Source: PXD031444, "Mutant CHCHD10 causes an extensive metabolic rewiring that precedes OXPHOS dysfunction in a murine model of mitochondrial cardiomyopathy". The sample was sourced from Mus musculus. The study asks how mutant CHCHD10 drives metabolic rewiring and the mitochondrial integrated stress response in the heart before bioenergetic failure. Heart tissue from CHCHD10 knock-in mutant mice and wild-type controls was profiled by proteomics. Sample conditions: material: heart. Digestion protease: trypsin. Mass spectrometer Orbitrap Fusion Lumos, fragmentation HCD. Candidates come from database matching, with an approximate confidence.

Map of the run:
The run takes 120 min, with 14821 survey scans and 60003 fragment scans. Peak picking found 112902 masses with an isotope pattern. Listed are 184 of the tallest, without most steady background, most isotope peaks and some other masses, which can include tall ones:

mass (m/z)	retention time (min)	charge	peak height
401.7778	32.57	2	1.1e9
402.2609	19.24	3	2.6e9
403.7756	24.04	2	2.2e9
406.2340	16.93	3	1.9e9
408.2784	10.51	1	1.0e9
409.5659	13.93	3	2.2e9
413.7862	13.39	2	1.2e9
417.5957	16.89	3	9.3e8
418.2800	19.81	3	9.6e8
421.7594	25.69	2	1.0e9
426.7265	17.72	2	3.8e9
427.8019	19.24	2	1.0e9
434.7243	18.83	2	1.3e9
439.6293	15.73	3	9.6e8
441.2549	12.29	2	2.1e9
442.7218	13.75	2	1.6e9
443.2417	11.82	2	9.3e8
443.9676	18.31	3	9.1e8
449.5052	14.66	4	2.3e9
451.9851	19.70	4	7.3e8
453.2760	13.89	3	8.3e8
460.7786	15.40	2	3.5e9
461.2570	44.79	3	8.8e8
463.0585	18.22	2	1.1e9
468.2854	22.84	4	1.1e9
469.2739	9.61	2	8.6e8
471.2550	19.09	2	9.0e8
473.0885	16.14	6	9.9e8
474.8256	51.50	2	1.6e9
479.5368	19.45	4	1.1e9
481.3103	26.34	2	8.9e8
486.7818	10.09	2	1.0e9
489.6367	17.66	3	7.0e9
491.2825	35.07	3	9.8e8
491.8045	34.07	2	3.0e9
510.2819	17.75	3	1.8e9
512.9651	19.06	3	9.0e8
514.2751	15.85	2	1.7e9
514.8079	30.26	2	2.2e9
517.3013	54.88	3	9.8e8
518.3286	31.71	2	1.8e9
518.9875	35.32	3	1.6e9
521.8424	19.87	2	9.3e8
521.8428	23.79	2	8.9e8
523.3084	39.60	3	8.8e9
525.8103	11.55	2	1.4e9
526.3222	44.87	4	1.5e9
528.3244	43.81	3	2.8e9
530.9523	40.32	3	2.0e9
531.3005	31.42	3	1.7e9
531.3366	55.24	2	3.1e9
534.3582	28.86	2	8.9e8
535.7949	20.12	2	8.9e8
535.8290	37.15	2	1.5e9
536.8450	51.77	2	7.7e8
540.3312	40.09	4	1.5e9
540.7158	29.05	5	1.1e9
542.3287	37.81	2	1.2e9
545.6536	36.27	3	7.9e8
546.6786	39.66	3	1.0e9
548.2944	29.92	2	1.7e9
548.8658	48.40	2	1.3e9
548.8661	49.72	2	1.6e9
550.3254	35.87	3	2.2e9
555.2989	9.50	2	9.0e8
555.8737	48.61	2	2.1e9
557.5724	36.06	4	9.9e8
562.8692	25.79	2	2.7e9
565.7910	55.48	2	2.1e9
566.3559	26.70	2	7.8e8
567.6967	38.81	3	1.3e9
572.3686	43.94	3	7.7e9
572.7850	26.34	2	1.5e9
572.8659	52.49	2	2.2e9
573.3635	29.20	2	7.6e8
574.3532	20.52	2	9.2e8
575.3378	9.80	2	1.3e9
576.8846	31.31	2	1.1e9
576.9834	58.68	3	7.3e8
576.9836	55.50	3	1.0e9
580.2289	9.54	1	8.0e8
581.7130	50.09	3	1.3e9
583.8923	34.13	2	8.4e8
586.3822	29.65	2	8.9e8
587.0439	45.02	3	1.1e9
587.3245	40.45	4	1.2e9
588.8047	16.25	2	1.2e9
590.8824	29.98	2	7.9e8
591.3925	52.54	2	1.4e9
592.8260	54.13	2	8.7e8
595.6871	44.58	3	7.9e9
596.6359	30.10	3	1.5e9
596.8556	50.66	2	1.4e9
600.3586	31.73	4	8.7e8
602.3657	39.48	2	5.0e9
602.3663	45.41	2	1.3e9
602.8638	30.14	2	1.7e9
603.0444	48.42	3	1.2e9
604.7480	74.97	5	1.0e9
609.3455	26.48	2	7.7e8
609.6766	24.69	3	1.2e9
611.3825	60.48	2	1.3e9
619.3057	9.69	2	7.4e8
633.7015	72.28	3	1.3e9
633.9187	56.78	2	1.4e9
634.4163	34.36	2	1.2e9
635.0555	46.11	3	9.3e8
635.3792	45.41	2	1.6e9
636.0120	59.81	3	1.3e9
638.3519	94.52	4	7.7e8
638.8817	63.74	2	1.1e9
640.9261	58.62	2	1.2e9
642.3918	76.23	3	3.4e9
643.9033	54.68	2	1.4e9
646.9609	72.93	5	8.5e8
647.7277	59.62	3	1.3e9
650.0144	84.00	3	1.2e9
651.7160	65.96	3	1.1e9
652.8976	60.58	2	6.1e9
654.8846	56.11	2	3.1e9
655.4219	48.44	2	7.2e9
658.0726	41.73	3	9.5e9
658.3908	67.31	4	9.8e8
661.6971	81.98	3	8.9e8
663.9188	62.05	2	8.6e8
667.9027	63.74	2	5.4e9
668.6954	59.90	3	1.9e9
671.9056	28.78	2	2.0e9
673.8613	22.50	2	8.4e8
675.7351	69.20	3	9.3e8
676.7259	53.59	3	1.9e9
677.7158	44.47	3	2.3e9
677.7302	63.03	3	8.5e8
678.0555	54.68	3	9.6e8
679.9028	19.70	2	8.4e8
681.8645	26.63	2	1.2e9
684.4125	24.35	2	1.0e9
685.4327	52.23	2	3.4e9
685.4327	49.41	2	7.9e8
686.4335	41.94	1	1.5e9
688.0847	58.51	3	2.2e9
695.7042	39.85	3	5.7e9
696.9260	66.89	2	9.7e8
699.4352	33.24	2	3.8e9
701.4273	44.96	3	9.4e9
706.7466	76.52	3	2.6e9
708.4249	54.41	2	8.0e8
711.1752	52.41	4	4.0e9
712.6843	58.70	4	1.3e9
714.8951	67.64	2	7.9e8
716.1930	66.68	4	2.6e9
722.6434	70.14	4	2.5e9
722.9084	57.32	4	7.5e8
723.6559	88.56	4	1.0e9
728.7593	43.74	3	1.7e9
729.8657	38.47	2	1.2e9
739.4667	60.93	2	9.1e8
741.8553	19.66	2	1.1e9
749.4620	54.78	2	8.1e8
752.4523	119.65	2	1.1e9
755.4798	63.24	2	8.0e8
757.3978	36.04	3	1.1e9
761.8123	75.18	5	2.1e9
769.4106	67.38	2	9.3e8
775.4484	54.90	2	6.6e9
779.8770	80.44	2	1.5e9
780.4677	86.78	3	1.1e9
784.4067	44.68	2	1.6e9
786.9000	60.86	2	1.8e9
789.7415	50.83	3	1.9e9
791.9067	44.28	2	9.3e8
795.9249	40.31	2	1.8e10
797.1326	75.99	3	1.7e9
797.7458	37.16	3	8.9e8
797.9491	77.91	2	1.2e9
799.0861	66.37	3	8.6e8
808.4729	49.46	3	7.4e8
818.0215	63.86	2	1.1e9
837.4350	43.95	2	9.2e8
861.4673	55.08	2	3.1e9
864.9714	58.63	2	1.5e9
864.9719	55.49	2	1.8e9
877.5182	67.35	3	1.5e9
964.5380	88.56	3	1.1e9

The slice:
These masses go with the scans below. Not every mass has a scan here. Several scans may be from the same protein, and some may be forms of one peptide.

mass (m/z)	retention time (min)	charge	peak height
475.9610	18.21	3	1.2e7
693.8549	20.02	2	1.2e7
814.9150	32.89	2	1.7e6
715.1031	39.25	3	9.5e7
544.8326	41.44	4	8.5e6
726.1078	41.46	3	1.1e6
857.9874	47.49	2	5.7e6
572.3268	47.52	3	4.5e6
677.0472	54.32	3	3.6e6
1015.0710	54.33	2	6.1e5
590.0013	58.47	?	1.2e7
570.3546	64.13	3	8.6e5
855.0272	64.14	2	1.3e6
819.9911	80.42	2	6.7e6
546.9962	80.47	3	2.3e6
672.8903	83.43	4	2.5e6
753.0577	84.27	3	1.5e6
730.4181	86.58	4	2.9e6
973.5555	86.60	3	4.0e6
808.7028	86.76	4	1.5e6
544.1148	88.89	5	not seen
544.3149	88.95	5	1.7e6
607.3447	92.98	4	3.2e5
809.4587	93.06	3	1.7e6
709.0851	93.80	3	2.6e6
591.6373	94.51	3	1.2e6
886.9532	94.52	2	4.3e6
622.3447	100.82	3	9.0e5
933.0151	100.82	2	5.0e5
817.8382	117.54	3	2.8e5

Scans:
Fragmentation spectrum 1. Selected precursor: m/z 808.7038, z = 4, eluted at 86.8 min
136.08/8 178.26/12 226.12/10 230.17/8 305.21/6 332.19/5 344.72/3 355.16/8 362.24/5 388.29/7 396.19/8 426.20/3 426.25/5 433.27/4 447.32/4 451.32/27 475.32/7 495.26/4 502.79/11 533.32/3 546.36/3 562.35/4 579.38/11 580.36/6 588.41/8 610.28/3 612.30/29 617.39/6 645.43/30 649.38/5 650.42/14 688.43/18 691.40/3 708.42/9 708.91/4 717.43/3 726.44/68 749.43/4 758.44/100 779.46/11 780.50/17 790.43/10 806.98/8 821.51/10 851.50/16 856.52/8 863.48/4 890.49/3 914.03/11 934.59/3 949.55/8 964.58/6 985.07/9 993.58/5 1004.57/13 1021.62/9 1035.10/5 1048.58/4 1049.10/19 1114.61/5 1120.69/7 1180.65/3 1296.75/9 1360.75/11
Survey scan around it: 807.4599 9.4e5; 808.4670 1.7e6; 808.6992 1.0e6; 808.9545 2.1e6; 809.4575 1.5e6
Fragment ions:
451.32  y(1)
1049.10  b(14)^2
688.43  b(4)
851.50  b(5)
650.42  y(3)
1004.57  y(6)
914.03  b(11)^2
502.79  y(6)^2
579.38  y(2)
779.46  y(4)
985.07  b(13)^2
136.08  Y immonium
949.55  b(12)^2
806.98  b(9)^2
856.52  b(10)^2
355.16  internal PQE
617.39  b(3)
305.21  whole tag
964.58  b(6)
649.38  internal TDK(tmtpro)
1114.61  b(15)^2
562.35  y(2)-17
433.27  b(1)
546.36  b(2)
1180.65  b(8)
890.49  y(5)-17
426.20  internal PQEA
Assignment: (tmtpro)-QLAAYITDK(tmtpro)VDAAQMPQEAQK(tmtpro)
Match confidence: 0.99
From: Dystrophin (Dmd, P11531)

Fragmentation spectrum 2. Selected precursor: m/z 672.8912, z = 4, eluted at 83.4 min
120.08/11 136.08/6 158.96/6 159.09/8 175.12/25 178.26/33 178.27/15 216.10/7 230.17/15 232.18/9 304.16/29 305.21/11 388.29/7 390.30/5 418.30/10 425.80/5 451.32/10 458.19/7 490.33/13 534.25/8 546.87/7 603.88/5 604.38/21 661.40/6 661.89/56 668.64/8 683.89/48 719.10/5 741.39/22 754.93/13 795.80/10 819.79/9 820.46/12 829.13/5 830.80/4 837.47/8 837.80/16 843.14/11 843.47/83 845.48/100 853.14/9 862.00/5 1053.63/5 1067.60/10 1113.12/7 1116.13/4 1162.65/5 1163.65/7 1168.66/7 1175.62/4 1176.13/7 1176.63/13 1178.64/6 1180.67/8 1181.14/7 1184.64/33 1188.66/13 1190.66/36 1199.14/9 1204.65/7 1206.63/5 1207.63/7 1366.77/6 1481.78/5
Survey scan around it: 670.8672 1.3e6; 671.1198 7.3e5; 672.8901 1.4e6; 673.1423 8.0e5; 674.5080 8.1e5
Fragment ions:
661.89  b(6)^2
683.89  y(8)^2
304.16  y(2)
175.12  y(1)
741.39  y(9)^2
604.38  b(5)^2
490.33  b(3)^2
754.93  b(7)^2
305.21  whole tag
1067.60  y(6)
418.30  b(1)
795.80  b(12)^3
534.25  y(4)
668.64  prec-17^4
159.09  W immonium
546.87  b(4)^2
1366.77  y(8)
1481.78  y(9)
425.80  b(2)^2
390.30  a(1)
862.00  b(9)^2
719.10  b(10)^3
Assignment: (tmtpro)-LK(tmtpro)ELDDWLTK(tmtpro)TEER
Match confidence: 0.99
From: Dystrophin (Dmd, P11531)

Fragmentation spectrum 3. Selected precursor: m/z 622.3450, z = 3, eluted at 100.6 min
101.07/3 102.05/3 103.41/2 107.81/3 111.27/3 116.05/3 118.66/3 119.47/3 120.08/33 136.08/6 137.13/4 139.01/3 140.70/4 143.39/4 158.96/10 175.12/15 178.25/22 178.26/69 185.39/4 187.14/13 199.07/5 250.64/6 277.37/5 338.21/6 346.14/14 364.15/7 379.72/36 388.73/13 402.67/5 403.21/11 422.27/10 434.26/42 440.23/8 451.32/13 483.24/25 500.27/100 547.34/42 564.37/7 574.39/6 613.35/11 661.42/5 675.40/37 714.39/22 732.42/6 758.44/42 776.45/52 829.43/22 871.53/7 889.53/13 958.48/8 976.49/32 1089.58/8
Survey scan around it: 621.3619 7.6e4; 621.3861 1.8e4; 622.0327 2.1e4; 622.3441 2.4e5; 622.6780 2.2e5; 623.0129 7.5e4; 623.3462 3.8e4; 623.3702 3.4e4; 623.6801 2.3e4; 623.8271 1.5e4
Fragment ions:
500.27  y(4)
776.45  b(4)
547.34  b(2)
758.44  b(4)-18
434.26  b(1)
675.40  b(3)
120.08  F immonium
976.49  y(8)
483.24  y(4)-17
714.39  y(6)
829.43  y(7)
175.12  y(1)
346.14  internal FDT-18
889.53  b(5)
613.35  y(5)
403.21  y(3)
1089.58  y(9)
958.48  y(8)-18
440.23  y(11)^3
871.53  b(5)-18
364.15  internal FDT
250.64  y(4)^2
101.07  Q immonium
102.05  E immonium
Assignment: (tmtpro)-ELQTIFDTLPPMR
Match confidence: 0.99
From: Dystrophin (Dmd, P11531)

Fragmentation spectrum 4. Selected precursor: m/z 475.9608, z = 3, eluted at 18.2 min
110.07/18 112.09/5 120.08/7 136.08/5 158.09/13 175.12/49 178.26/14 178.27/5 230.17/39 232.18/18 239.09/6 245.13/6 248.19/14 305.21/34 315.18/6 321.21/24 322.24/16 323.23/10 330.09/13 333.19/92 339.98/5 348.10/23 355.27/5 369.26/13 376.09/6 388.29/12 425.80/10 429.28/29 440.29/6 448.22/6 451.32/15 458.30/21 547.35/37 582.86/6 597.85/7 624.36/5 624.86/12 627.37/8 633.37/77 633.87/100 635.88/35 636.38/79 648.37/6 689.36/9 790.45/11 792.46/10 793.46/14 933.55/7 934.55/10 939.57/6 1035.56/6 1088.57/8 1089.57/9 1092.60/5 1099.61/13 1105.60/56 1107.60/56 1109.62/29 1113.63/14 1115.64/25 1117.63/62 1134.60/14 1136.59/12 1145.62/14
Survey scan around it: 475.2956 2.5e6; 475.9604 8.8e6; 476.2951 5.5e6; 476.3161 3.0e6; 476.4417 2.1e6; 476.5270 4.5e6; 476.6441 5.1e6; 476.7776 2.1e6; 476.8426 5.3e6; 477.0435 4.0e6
Fragment ions:
333.19  y(3)
175.12  y(1)
547.35  b(4)^2
305.21  whole tag
369.26  b(1)^2
158.09  y(1)-17
425.80  b(2)^2
689.36  y(6)
448.22  y(4)
245.13  y(2)-17
315.18  y(3)-18
582.86  b(5)^2
112.09  R-17 immonium
Assignment: (tmtpro)-K(tmtpro)LQDASR
Match confidence: 0.99
From: Dystrophin (Dmd, P11531)

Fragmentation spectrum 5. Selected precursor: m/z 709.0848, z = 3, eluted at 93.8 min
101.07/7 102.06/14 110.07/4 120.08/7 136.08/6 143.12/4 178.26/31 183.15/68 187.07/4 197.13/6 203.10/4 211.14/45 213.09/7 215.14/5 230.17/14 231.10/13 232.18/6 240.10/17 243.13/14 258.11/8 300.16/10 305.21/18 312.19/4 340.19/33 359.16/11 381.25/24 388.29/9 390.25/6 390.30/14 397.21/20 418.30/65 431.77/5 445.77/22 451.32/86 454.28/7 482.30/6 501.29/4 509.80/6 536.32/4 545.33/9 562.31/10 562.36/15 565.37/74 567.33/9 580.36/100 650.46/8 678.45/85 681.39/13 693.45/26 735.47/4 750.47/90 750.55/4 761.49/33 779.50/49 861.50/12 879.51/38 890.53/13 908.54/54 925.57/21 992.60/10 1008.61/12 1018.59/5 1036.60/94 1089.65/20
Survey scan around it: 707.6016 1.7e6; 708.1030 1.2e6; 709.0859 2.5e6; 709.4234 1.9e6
Fragment ions:
580.36  y(2)
1036.60  b(6)
750.47  y(4)
451.32  y(1)
678.45  b(3)
565.37  b(2)
183.15  internal PL-28
418.30  b(1)
908.54  b(5)
779.50  b(4)
211.14  internal PL
879.51  y(5)
340.19  internal PLE
761.49  b(4)-18
693.45  y(3)
397.21  internal PLEG
1089.65  y(7)
305.21  whole tag
240.10  internal EQ-18
102.06  E immonium
243.13  internal LE
390.30  a(1)
890.53  b(5)-18
231.10  internal TE
861.50  y(5)-18
1008.61  a(6)
359.16  internal TEQ
300.16  internal LEG
992.60  y(6)
545.33  y(7)^2
258.11  internal EQ
650.46  a(3)
120.08  F immonium
213.09  internal TE-18
101.07  Q immonium
197.13  internal LT-18
1018.59  b(6)-18
215.14  internal LT
187.07  internal EG
203.10  internal TE-28
536.32  y(7)-18^2
Assignment: (tmtpro)-IFLTEQPLEGLEK(tmtpro)
Match confidence: 0.99
From: Dystrophin (Dmd, P11531)

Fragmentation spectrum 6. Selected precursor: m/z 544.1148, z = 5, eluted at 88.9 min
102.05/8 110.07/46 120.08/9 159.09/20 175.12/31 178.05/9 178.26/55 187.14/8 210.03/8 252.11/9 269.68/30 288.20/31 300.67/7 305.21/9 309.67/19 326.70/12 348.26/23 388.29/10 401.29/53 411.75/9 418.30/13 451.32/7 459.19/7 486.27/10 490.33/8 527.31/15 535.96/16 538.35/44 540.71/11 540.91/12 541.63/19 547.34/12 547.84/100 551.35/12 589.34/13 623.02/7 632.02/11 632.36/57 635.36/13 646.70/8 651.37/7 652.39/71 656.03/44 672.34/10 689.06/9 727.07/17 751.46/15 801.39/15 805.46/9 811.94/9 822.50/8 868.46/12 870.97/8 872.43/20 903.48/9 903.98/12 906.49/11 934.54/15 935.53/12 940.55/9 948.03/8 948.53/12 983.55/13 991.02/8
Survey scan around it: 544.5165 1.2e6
Fragment ions:
547.84  b(4)^2
652.39  y(5)
632.36  b(10)^3
401.29  y(3)
110.07  H immonium
656.03  b(11)^3
538.35  y(4)
175.12  y(1)
288.20  y(2)
269.68  y(4)^2
159.09  W immonium
541.63  y(13)^3
727.07  b(13)^3
527.31  b(8)^3
751.46  y(6)
635.36  y(5)-17
983.55  b(11)^2
589.34  b(9)^3
540.91  prec-17^5 iso1
326.70  y(5)^2
948.53  b(10)^2 iso1
540.71  prec-17^5
486.27  internal LRSE
252.11  internal NH
689.06  b(12)^3
305.21  whole tag
811.94  y(13)^2
411.75  y(7)^2
805.46  y(7)-17
822.50  y(7)
102.05  E immonium
490.33  b(3)^2
948.03  b(10)^2
Assignment: (tmtpro)-K(tmtpro)LEDLRSEWEAVNHLLR
Match confidence: 0.98
From: Dystrophin (Dmd, P11531)

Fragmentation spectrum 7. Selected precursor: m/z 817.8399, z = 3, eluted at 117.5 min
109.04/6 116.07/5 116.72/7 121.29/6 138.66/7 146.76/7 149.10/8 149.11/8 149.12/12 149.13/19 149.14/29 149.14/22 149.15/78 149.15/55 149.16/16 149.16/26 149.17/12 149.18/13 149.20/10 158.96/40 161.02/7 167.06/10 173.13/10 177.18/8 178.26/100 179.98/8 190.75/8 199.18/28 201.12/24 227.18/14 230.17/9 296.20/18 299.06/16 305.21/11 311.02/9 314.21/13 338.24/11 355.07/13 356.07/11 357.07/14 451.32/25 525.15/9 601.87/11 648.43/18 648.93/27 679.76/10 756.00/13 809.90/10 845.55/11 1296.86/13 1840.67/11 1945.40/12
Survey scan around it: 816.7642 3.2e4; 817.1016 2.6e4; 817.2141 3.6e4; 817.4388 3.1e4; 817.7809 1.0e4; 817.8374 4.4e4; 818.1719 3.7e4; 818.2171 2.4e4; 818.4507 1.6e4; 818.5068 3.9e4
Fragment ions: -
Assignment: unidentified

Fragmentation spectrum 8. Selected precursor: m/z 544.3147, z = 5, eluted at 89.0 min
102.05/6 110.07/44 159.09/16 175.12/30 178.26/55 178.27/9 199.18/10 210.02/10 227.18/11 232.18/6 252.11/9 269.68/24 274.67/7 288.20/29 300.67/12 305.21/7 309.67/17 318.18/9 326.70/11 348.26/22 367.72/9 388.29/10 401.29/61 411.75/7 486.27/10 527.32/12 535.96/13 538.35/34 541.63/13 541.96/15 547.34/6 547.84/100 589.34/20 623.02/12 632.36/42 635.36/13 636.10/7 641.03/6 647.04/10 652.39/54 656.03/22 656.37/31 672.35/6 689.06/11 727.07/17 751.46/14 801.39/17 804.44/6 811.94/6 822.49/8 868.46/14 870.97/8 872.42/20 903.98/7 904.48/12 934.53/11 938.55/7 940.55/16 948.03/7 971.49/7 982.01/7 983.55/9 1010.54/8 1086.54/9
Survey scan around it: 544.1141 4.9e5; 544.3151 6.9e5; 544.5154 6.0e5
Fragment ions:
547.84  b(4)^2
401.29  y(3)
652.39  y(5)
110.07  H immonium
632.36  b(10)^3
538.35  y(4)
656.37  b(11)^3 iso1
175.12  y(1)
288.20  y(2)
269.68  y(4)^2
656.03  b(11)^3
589.34  b(9)^3
727.07  b(13)^3
159.09  W immonium
541.96  y(13)^3 iso1
751.46  y(6)
541.63  y(13)^3
635.36  y(5)-17
527.32  b(8)^3
689.06  b(12)^3
326.70  y(5)^2
227.18  internal LL
486.27  internal LRSE
199.18  internal LL-28
252.11  internal NH
983.55  b(11)^2
318.18  y(5)-17^2
367.72  y(6)-17^2
822.49  y(7)
305.21  whole tag
948.03  b(10)^2
982.01  y(16)-17^2
411.75  y(7)^2
811.94  y(13)^2
102.05  E immonium
Assignment: (tmtpro)-K(tmtpro)LEDLRSEWEAVNHLLR isolated at M+1
Match confidence: 0.99
From: Dystrophin (Dmd, P11531)

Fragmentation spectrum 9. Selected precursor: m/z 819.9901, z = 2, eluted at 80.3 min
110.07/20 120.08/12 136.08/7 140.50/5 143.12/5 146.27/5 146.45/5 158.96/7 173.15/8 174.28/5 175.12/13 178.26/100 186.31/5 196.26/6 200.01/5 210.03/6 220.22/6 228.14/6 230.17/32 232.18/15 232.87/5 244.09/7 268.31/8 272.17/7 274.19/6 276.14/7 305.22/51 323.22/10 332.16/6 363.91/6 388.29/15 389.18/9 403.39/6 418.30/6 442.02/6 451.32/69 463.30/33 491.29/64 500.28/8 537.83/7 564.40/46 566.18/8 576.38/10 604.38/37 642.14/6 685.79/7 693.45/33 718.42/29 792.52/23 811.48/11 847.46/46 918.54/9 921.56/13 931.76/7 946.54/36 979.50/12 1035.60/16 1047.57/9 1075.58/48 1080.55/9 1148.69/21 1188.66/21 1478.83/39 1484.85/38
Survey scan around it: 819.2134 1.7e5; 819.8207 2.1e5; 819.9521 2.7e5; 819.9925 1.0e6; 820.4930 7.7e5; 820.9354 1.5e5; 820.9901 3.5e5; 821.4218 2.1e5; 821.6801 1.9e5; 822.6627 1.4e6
Fragment ions:
451.32  y(1)
491.29  b(1)
305.22  whole tag
1075.58  b(6)
847.46  b(4)
564.40  y(2)
604.38  b(2)
946.54  b(5)
463.30  a(1)
693.45  y(3)
718.42  b(3)
792.52  y(4)
1148.69  y(7)
1188.66  b(7)
1035.60  y(6)
921.56  y(5)
811.48  prec-17^2
576.38  a(2)
918.54  a(5)
244.09  internal NE
228.14  internal LN
Assignment: (tmtpro)-WLNEVELK(tmtpro)
Match confidence: 0.99
From: Dystrophin (Dmd, P11531)

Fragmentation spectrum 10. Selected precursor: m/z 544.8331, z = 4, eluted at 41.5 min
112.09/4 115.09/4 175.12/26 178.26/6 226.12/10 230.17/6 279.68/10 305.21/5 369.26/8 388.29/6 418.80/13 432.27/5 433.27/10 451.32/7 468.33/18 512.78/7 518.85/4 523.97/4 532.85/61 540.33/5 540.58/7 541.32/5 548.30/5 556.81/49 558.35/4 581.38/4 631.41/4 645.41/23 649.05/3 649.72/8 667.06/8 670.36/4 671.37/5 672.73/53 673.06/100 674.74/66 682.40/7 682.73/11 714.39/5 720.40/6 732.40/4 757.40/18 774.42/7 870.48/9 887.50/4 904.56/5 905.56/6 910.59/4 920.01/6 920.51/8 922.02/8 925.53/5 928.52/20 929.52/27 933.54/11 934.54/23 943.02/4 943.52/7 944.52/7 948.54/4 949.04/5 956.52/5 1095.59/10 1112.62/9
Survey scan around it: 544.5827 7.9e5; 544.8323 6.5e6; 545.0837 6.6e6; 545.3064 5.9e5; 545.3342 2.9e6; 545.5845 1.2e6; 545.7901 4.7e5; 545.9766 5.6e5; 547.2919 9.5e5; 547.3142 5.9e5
Fragment ions:
532.85  b(4)^2
556.81  y(9)^2
175.12  y(1)
645.41  b(6)^2
468.33  b(3)^2
757.40  y(6)-17
418.80  b(2)^2
279.68  y(4)^2
1095.59  y(9)-17
1112.62  y(9)
870.48  y(7)-17
369.26  b(1)^2
774.42  y(6)
540.58  prec-17^4
720.40  y(12)^2
305.21  whole tag
541.32  y(4)-17
548.30  y(9)-17^2
540.33  prec-18^4
887.50  y(7)
670.36  y(5)-17
581.38  b(5)^2
558.35  y(4)
112.09  R-17 immonium
Assignment: (tmtpro)-K(tmtpro)VVEPQISELNRR
Match confidence: 0.99
From: Dystrophin (Dmd, P11531)

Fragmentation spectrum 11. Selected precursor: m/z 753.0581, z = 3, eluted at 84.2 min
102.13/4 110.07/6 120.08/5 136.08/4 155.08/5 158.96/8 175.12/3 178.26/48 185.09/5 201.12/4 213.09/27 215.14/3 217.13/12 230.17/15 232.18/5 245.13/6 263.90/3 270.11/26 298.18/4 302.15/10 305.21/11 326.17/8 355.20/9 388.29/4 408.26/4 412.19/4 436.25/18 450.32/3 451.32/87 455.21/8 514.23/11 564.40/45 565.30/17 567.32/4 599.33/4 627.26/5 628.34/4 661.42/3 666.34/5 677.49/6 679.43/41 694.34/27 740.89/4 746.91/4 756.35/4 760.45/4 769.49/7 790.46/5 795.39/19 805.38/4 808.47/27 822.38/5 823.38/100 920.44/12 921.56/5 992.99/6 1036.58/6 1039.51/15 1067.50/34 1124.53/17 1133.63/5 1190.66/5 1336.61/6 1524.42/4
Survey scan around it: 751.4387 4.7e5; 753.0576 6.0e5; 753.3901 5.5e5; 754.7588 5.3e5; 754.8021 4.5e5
Fragment ions:
823.38  b(4)
451.32  y(1)
564.40  y(2)
679.43  y(3)
1067.50  b(6)
808.47  y(4)
694.34  b(3)
213.09  internal PD
270.11  internal GPD
795.39  a(4)
436.25  b(1)
565.30  b(2)
1124.53  b(7)
1039.51  a(6)
920.44  b(5)
217.13  internal PF-28
305.21  whole tag
514.23  internal PFGPD
302.15  internal PFG
455.21  internal PDLE
326.17  internal PDL
1036.58  y(6)
245.13  internal PF
1336.61  b(9)
120.08  F immonium
790.46  y(4)-18
921.56  y(5)
666.34  a(3)
185.09  internal PD-28
155.08  internal GP
1190.66  y(8)
1133.63  y(7)
408.26  a(1)
805.38  b(4)-18
567.32  y(7)^2
661.42  y(3)-18
Assignment: (tmtpro)-MEEEPFGPDLEDLK(tmtpro)
Match confidence: 0.99
From: Dystrophin (Dmd, P11531)

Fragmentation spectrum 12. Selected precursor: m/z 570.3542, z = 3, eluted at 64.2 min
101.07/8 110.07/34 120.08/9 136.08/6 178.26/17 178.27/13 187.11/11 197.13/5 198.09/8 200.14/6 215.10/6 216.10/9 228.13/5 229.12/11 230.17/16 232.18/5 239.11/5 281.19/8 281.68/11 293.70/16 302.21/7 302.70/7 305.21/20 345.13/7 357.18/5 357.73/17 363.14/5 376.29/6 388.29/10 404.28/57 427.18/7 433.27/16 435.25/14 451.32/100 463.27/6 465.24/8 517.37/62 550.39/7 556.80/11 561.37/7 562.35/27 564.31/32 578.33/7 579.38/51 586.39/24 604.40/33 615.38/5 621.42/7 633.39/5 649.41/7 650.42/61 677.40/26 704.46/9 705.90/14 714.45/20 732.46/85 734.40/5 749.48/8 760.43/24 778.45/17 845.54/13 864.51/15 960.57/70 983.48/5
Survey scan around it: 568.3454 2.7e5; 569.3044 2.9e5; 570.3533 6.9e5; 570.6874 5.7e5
Fragment ions:
451.32  y(1)
732.46  b(4)
960.57  b(6)
517.37  b(2)
650.42  y(3)
404.28  b(1)
579.38  y(2)
604.40  b(3)
562.35  y(2)-17
586.39  b(3)-18
714.45  b(4)-18
305.21  whole tag
864.51  y(5)
845.54  b(5)
229.12  internal ID
187.11  internal DV-28
281.68  y(2)-17^2
216.10  internal SQ
704.46  a(4)
749.48  y(4)
101.07  Q immonium
198.09  internal SQ-18
561.37  y(2)-18
376.29  a(1)
215.10  internal DV
633.39  y(3)-17
357.18  internal QID
Assignment: (tmtpro)-VLSQIDVAQK(tmtpro)
Match confidence: 0.99
From: Dystrophin (Dmd, P11531)

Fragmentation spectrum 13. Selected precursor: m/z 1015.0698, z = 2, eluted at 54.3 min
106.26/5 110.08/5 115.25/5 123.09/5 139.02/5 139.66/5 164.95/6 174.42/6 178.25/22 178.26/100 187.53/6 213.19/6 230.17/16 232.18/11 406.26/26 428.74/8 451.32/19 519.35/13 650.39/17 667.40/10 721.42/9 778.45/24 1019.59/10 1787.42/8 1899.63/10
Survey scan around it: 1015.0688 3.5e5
Fragment ions:
406.26  b(1)
778.45  b(5)
451.32  y(1)
650.39  b(3)
519.35  b(2)
667.40  y(3)
1019.59  b(7)
721.42  b(4)
Assignment: (tmtpro)-TIMAGLQQTNSEK(tmtpro)
Match confidence: 0.99
From: Dystrophin (Dmd, P11531)

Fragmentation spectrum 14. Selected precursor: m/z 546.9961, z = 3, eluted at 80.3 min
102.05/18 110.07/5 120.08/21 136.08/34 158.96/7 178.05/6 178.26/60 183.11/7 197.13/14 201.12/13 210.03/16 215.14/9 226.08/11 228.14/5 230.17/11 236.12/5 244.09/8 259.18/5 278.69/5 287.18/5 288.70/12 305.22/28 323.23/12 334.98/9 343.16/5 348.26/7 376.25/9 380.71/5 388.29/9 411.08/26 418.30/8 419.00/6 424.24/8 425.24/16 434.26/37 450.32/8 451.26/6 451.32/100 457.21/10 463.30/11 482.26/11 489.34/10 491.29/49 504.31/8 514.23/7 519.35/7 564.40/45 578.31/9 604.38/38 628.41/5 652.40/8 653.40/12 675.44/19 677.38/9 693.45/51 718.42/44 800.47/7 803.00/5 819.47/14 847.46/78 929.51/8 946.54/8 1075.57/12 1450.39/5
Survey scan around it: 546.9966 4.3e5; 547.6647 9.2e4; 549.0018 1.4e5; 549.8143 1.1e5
Same neutral mass as scan 9, at another charge and at about the same time. Recurring here: scan 9's b(2), b(3), b(4), b(5), b(6), y(1), y(2) and y(3).
Fragment ions:
451.32  y(1)
847.46  b(4)
693.45  y(3)
491.29  b(1)
564.40  y(2)
718.42  b(3)
604.38  b(2)
305.22  whole tag
675.44  y(3)-18
102.05  E immonium
819.47  a(4)
1075.57  b(6)
226.08  internal NE-18
463.30  a(1)
946.54  b(5)
244.09  internal NE
929.51  b(5)-17
228.14  internal LN
343.16  internal NEV
Assignment: (tmtpro)-WLNEVELK(tmtpro)
Match confidence: 0.99
From: Dystrophin (Dmd, P11531)

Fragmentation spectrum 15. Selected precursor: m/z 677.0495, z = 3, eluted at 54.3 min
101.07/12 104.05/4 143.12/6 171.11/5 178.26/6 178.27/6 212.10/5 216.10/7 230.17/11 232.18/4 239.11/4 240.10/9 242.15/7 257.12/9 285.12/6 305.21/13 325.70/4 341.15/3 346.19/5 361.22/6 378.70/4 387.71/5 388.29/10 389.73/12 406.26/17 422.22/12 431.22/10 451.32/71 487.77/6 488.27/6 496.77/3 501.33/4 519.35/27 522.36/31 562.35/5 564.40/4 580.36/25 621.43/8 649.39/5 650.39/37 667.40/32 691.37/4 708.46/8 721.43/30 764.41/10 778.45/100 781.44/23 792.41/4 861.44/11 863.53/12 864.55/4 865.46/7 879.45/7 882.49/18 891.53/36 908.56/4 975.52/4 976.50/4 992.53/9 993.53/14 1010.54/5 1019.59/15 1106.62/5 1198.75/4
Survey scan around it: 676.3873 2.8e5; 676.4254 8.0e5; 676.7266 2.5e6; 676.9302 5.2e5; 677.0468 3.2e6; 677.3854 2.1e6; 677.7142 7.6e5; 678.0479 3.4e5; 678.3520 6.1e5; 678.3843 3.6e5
The same neutral mass as scan 13, at another charge and at about the same time. Shared peaks include scan 13's b(1), b(2), b(3), b(4), b(5), b(7), y(1) and y(3).
Fragment ions:
778.45  b(5)
451.32  y(1)
650.39  b(3)
891.53  b(6)
667.40  y(3)
721.43  b(4)
519.35  b(2)
580.36  y(2)
781.44  y(4)
882.49  y(5)
406.26  b(1)
1019.59  b(7)
305.21  whole tag
101.07  Q immonium
863.53  a(6)
764.41  y(4)-17
992.53  y(6)-18
257.12  internal QQ
242.15  internal LQ
865.46  y(5)-17
216.10  internal TN
143.12  internal GL-28
1010.54  y(6)
171.11  internal GL
562.35  y(2)-18
649.39  y(3)-18
501.33  b(2)-18
104.05  M immonium
496.77  y(6)-18^2
Assignment: (tmtpro)-TIMAGLQQTNSEK(tmtpro)
Match confidence: 0.99
From: Dystrophin (Dmd, P11531)
Likely interfering peptide: (tmtpro)-GNNTTSLLSQSVAK(tmtpro)/3 at m/z 676.73, with y(2) 522.36, y(3) 621.43, b(4) 691.37, y(4) 708.46, b(5) 792.41, b(6) 879.45

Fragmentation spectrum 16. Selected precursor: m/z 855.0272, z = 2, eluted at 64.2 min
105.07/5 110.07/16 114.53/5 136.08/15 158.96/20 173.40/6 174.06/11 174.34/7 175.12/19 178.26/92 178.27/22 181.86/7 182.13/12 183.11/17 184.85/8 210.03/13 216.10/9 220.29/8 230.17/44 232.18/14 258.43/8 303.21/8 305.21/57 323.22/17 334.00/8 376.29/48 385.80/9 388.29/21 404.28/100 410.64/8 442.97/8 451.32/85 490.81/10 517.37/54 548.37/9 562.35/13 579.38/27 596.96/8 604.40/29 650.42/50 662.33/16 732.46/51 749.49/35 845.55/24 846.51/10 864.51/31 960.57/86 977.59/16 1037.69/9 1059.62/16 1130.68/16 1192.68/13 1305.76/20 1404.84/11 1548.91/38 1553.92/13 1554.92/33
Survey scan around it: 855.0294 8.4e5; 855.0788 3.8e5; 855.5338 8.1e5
Same neutral mass as scan 12, at another charge and at about the same time. Recurring here: scan 12's b(4), b(5), b(6), y(1), y(2), y(3), y(4) and y(5).
Fragment ions:
404.28  b(1)
960.57  b(6)
451.32  y(1)
305.21  whole tag
517.37  b(2)
732.46  b(4)
650.42  y(3)
376.29  a(1)
749.49  y(4)
864.51  y(5)
604.40  b(3)
579.38  y(2)
845.55  b(5)
1305.76  y(9)
1130.68  b(8)
977.59  y(6)
562.35  y(2)-17
1192.68  y(8)
846.51  prec-17^2
216.10  internal SQ
Assignment: (tmtpro)-VLSQIDVAQK(tmtpro)
Match confidence: 0.99
From: Dystrophin (Dmd, P11531)

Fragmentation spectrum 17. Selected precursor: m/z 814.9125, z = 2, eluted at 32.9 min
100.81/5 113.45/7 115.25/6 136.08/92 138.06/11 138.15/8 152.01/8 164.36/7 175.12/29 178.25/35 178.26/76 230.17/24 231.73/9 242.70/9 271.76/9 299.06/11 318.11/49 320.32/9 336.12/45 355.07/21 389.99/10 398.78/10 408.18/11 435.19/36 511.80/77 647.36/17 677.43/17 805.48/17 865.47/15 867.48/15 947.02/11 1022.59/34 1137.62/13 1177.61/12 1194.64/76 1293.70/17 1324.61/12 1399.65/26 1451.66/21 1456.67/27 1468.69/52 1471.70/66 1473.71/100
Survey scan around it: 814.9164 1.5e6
Fragment ions: -
Assignment: no reliable match

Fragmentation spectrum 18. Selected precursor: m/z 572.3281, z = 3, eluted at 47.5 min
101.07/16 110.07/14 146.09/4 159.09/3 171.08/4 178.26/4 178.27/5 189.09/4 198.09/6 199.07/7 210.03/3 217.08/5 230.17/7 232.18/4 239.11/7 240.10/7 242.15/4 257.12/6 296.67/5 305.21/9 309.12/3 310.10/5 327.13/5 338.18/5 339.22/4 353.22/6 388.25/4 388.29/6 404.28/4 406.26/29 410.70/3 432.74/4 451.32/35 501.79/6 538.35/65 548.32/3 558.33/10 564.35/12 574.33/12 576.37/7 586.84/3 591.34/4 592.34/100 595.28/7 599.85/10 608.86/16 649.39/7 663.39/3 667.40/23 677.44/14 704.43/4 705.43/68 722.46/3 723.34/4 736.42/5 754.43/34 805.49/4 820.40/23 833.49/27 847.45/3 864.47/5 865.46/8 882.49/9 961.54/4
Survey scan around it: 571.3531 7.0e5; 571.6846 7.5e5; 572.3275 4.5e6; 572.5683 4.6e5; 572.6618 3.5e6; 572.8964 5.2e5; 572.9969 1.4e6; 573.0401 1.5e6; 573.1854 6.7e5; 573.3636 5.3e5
Fragment ions:
592.34  b(2)
705.43  b(3)
538.35  y(2)
451.32  y(1)
754.43  y(4)
406.26  b(1)
833.49  b(4)
667.40  y(3)
101.07  Q immonium
677.44  a(3)
564.35  a(2)
574.33  b(2)-18
882.49  y(5)
305.21  whole tag
865.46  y(5)-17
199.07  internal SE-18
649.39  y(3)-18
257.12  internal QQ
736.42  y(4)-18
217.08  internal SE
864.47  y(5)-18
805.49  a(4)
189.09  internal SE-28
242.15  internal IQ
432.74  y(5)-18^2
961.54  b(5)
159.09  W immonium
Assignment: (tmtpro)-TWIQQSESK(tmtpro)
Match confidence: 0.99
From: Dystrophin (Dmd, P11531)

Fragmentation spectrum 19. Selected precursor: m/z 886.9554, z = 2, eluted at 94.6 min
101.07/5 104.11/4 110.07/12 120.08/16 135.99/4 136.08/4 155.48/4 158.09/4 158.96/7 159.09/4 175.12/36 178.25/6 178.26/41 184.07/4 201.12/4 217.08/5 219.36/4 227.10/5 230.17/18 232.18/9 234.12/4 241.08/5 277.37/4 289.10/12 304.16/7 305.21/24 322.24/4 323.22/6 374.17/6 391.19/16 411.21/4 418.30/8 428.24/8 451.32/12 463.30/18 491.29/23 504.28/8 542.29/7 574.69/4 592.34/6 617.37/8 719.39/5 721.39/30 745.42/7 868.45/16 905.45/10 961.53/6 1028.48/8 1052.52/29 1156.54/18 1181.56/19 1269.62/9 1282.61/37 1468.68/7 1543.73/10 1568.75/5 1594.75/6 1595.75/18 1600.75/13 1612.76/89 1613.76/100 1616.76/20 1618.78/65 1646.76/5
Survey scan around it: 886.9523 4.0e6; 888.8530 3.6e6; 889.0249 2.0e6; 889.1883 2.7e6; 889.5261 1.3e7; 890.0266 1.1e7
Fragment ions:
1282.61  y(10)
175.12  y(1)
721.39  b(3)
1052.52  y(8)
305.21  whole tag
491.29  b(1)
1181.56  y(9)
463.30  a(1)
1156.54  b(6)
120.08  F immonium
868.45  b(4)
391.19  y(3)
905.45  y(7)
1269.62  b(7)
1028.48  b(5)
617.37  y(5)
504.28  y(4)
745.42  y(6)
304.16  y(2)
592.34  b(2)
374.17  y(3)-17
101.07  Q immonium
159.09  W immonium
158.09  y(1)-17
Assignment: (tmtpro)-WTEFC(cam)QLLSER
Match confidence: 0.99
From: Dystrophin (Dmd, P11531)

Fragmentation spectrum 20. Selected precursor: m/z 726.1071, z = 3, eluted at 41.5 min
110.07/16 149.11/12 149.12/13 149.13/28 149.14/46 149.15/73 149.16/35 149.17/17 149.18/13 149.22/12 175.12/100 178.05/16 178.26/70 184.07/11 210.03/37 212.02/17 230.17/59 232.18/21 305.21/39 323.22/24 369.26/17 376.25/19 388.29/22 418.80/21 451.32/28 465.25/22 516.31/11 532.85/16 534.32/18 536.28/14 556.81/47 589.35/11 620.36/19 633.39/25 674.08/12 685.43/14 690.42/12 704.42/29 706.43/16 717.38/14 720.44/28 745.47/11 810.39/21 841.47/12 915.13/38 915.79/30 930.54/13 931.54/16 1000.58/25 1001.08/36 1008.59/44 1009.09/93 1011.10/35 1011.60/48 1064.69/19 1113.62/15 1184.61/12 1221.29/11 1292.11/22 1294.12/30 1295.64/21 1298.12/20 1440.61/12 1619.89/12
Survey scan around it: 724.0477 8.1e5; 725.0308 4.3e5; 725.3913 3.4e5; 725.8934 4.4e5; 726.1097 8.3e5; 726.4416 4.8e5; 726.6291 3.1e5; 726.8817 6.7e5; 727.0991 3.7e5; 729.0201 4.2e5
Same neutral mass as scan 10, at another charge and at about the same time. Shared peaks include that scan's b(1)^2, b(2)^2, b(4)^2, y(1) and y(9)^2.
Fragment ions:
175.12  y(1)
556.81  y(9)^2
305.21  whole tag
720.44  prec-17^3
418.80  b(2)^2
1064.69  b(4)
369.26  b(1)^2
532.85  b(4)^2
745.47  b(8)^2
Assignment: (tmtpro)-K(tmtpro)VVEPQISELNRR
Match confidence: 0.90
From: Dystrophin (Dmd, P11531)

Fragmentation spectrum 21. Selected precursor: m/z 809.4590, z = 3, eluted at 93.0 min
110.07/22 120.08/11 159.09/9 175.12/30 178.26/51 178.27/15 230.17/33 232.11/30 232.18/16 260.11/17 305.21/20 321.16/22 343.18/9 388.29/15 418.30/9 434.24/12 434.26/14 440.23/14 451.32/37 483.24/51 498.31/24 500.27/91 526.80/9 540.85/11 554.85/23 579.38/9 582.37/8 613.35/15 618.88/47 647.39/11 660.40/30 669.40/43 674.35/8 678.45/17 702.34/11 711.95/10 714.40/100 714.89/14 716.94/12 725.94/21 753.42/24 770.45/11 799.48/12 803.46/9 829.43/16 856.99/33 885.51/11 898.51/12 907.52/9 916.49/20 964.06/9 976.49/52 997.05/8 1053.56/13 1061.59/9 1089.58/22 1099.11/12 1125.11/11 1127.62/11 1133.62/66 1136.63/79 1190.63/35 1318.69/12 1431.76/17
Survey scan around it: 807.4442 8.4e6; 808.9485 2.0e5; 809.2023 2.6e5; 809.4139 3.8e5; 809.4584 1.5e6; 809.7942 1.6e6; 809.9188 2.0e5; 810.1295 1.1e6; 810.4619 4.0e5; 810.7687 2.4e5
Against scan 3, this peptide measures about 561.34 Da heavier. Shared peaks include scan 3's b(1), y(1), y(4), y(5), y(6), y(7), y(8) and y(9).
Fragment ions:
714.40  y(6)
500.27  y(4)
976.49  y(8)
483.24  y(4)-17
618.88  b(5)^2
669.40  b(6)^2
1190.63  y(10)
856.99  b(9)^2
175.12  y(1)
660.40  b(6)-18^2
498.31  b(3)^2
554.85  b(4)^2
1089.58  y(9)
725.94  b(7)^2
305.21  whole tag
1431.76  y(12)
829.43  y(7)
613.35  y(5)
434.26  b(1)
1318.69  y(11)
716.94  b(7)-18^2
898.51  b(10)-18^2
799.48  b(8)^2
120.08  F immonium
803.46  prec-18^3
907.52  b(10)^2
964.06  b(11)^2
997.05  y(14)^2
Assignment: (tmtpro)-EK(tmtpro)ELQTIFDTLPPMR
Match confidence: 0.99
From: Dystrophin (Dmd, P11531)

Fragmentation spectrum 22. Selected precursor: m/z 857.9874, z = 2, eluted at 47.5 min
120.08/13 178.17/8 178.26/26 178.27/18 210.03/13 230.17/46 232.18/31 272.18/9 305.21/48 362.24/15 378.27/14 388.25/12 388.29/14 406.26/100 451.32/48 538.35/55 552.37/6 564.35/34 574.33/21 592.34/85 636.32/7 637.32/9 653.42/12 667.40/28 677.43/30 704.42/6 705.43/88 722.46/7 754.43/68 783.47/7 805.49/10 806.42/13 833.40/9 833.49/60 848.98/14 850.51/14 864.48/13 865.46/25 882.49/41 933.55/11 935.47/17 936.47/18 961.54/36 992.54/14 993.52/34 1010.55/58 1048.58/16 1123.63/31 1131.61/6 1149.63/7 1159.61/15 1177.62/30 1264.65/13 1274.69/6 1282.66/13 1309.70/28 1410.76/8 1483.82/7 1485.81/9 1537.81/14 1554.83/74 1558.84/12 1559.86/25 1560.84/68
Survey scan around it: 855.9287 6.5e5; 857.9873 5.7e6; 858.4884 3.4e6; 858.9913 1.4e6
Same neutral mass as scan 18, in a different charge state and at about the same time. The peaks in common include scan 18's b(3), b(4), b(5), y(1), y(2), y(3), y(4) and y(5).
Fragment ions:
406.26  b(1)
705.43  b(3)
592.34  b(2)
754.43  y(4)
833.49  b(4)
1010.55  y(6)
538.35  y(2)
305.21  whole tag
451.32  y(1)
882.49  y(5)
961.54  b(5)
564.35  a(2)
993.52  y(6)-17
1123.63  y(7)
677.43  a(3)
1177.62  b(7)
1309.70  y(8)
667.40  y(3)
865.46  y(5)-17
574.33  b(2)-18
1048.58  b(6)
1159.61  b(7)-18
848.98  prec-18^2
378.27  a(1)
992.54  y(6)-18
864.48  y(5)-18
1264.65  b(8)
933.55  a(5)
805.49  a(4)
1149.63  a(7)
Assignment: (tmtpro)-TWIQQSESK(tmtpro)
Match confidence: 0.99
From: Dystrophin (Dmd, P11531)

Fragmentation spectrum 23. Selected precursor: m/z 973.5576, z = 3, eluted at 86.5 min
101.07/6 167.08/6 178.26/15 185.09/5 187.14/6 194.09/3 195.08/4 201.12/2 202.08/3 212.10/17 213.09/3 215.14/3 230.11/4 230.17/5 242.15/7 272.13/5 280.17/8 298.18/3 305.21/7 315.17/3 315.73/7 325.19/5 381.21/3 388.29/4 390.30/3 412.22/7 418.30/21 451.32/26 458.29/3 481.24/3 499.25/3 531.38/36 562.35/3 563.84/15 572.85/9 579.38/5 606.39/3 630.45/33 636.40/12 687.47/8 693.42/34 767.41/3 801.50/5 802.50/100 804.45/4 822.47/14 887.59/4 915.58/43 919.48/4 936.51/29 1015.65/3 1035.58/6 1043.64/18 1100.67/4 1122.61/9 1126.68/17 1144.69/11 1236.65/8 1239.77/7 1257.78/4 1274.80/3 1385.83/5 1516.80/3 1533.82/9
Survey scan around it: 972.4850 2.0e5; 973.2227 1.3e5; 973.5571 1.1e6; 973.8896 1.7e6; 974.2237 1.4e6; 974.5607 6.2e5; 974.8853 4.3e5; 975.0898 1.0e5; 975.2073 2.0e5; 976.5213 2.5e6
Fragment ions:
802.50  b(5)
915.58  b(6)
531.38  b(2)
693.42  y(4)
630.45  b(3)
936.51  y(6)
451.32  y(1)
418.30  b(1)
1043.64  b(7)
1126.68  b(8)-18
212.10  internal QT-18
822.47  y(5)
636.40  y(3)
1144.69  b(8)
1533.82  y(12)
1122.61  y(8)
1236.65  y(9)
687.47  b(4)
280.17  internal PSL-18
305.21  whole tag
412.22  internal PSLN
242.15  internal IQ
1239.77  b(9)-18
1035.58  y(7)
167.08  internal PS-18
187.14  internal TI-28
101.07  Q immonium
185.09  internal PS
1385.83  b(10)
579.38  y(2)
272.13  internal VGD
887.59  a(6)
919.48  y(6)-17
1257.78  b(9)
230.11  internal QT
804.45  y(5)-18
215.14  internal TI
1516.80  y(12)-17
298.18  internal PSL
390.30  a(1)
202.08  internal NS
767.41  y(12)^2
1015.65  a(7)
315.17  internal SLN
562.35  y(2)-17
499.25  internal PSLNS
201.12  internal SL
Assignment: (tmtpro)-LLVGDIQTIQPSLNSVNEGGQK(tmtpro)
Match confidence: 0.99
From: Dystrophin (Dmd, P11531)

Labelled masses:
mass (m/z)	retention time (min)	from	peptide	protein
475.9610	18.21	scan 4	(tmtpro)-K(tmtpro)LQDASR	Dmd
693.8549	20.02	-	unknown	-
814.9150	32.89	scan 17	unknown	-
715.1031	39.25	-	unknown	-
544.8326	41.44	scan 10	(tmtpro)-K(tmtpro)VVEPQISELNRR	Dmd
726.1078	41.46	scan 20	(tmtpro)-K(tmtpro)VVEPQISELNRR	Dmd
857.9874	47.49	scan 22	(tmtpro)-TWIQQSESK(tmtpro)	Dmd
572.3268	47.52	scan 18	(tmtpro)-TWIQQSESK(tmtpro)	Dmd
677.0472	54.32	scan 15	(tmtpro)-TIMAGLQQTNSEK(tmtpro)	Dmd
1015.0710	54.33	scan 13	(tmtpro)-TIMAGLQQTNSEK(tmtpro)	Dmd
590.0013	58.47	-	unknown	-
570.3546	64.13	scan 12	(tmtpro)-VLSQIDVAQK(tmtpro)	Dmd
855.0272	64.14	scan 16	(tmtpro)-VLSQIDVAQK(tmtpro)	Dmd
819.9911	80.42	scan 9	(tmtpro)-WLNEVELK(tmtpro)	Dmd
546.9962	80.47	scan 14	(tmtpro)-WLNEVELK(tmtpro)	Dmd
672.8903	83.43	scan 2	(tmtpro)-LK(tmtpro)ELDDWLTK(tmtpro)TEER	Dmd
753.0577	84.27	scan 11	(tmtpro)-MEEEPFGPDLEDLK(tmtpro)	Dmd
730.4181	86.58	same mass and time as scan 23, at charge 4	(tmtpro)-LLVGDIQTIQPSLNSVNEGGQK(tmtpro)	Dmd
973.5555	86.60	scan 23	(tmtpro)-LLVGDIQTIQPSLNSVNEGGQK(tmtpro)	Dmd
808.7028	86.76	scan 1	(tmtpro)-QLAAYITDK(tmtpro)VDAAQMPQEAQK(tmtpro)	Dmd
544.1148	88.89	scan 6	(tmtpro)-K(tmtpro)LEDLRSEWEAVNHLLR	Dmd
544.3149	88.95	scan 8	(tmtpro)-K(tmtpro)LEDLRSEWEAVNHLLR isolated at M+1	Dmd
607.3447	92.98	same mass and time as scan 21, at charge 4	(tmtpro)-EK(tmtpro)ELQTIFDTLPPMR	Dmd
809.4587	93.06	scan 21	(tmtpro)-EK(tmtpro)ELQTIFDTLPPMR	Dmd
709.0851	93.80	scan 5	(tmtpro)-IFLTEQPLEGLEK(tmtpro)	Dmd
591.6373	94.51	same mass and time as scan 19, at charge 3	(tmtpro)-WTEFC(cam)QLLSER	Dmd
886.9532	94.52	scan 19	(tmtpro)-WTEFC(cam)QLLSER	Dmd
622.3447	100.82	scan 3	(tmtpro)-ELQTIFDTLPPMR	Dmd
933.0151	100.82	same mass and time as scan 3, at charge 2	(tmtpro)-ELQTIFDTLPPMR	Dmd
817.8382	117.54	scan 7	unknown	-

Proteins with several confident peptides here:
- Scans 1, 2, 3, 4, 5, 6, 8, 9, 10, 11, 12, 13, 14, 15, 16, 18, 19, 20, 21, 22 and 23: 15 peptides of Dystrophin (Dmd, P11531). These scans cover residues 126-138, 459-472, 476-489, 778-784, 814-824, 931-945, 955-963, 1095-1116, 1283-1290, 1394-1414, 1442-1451, 1753-1765, 2395-2411 and 2864-2876 of its 3678 residues.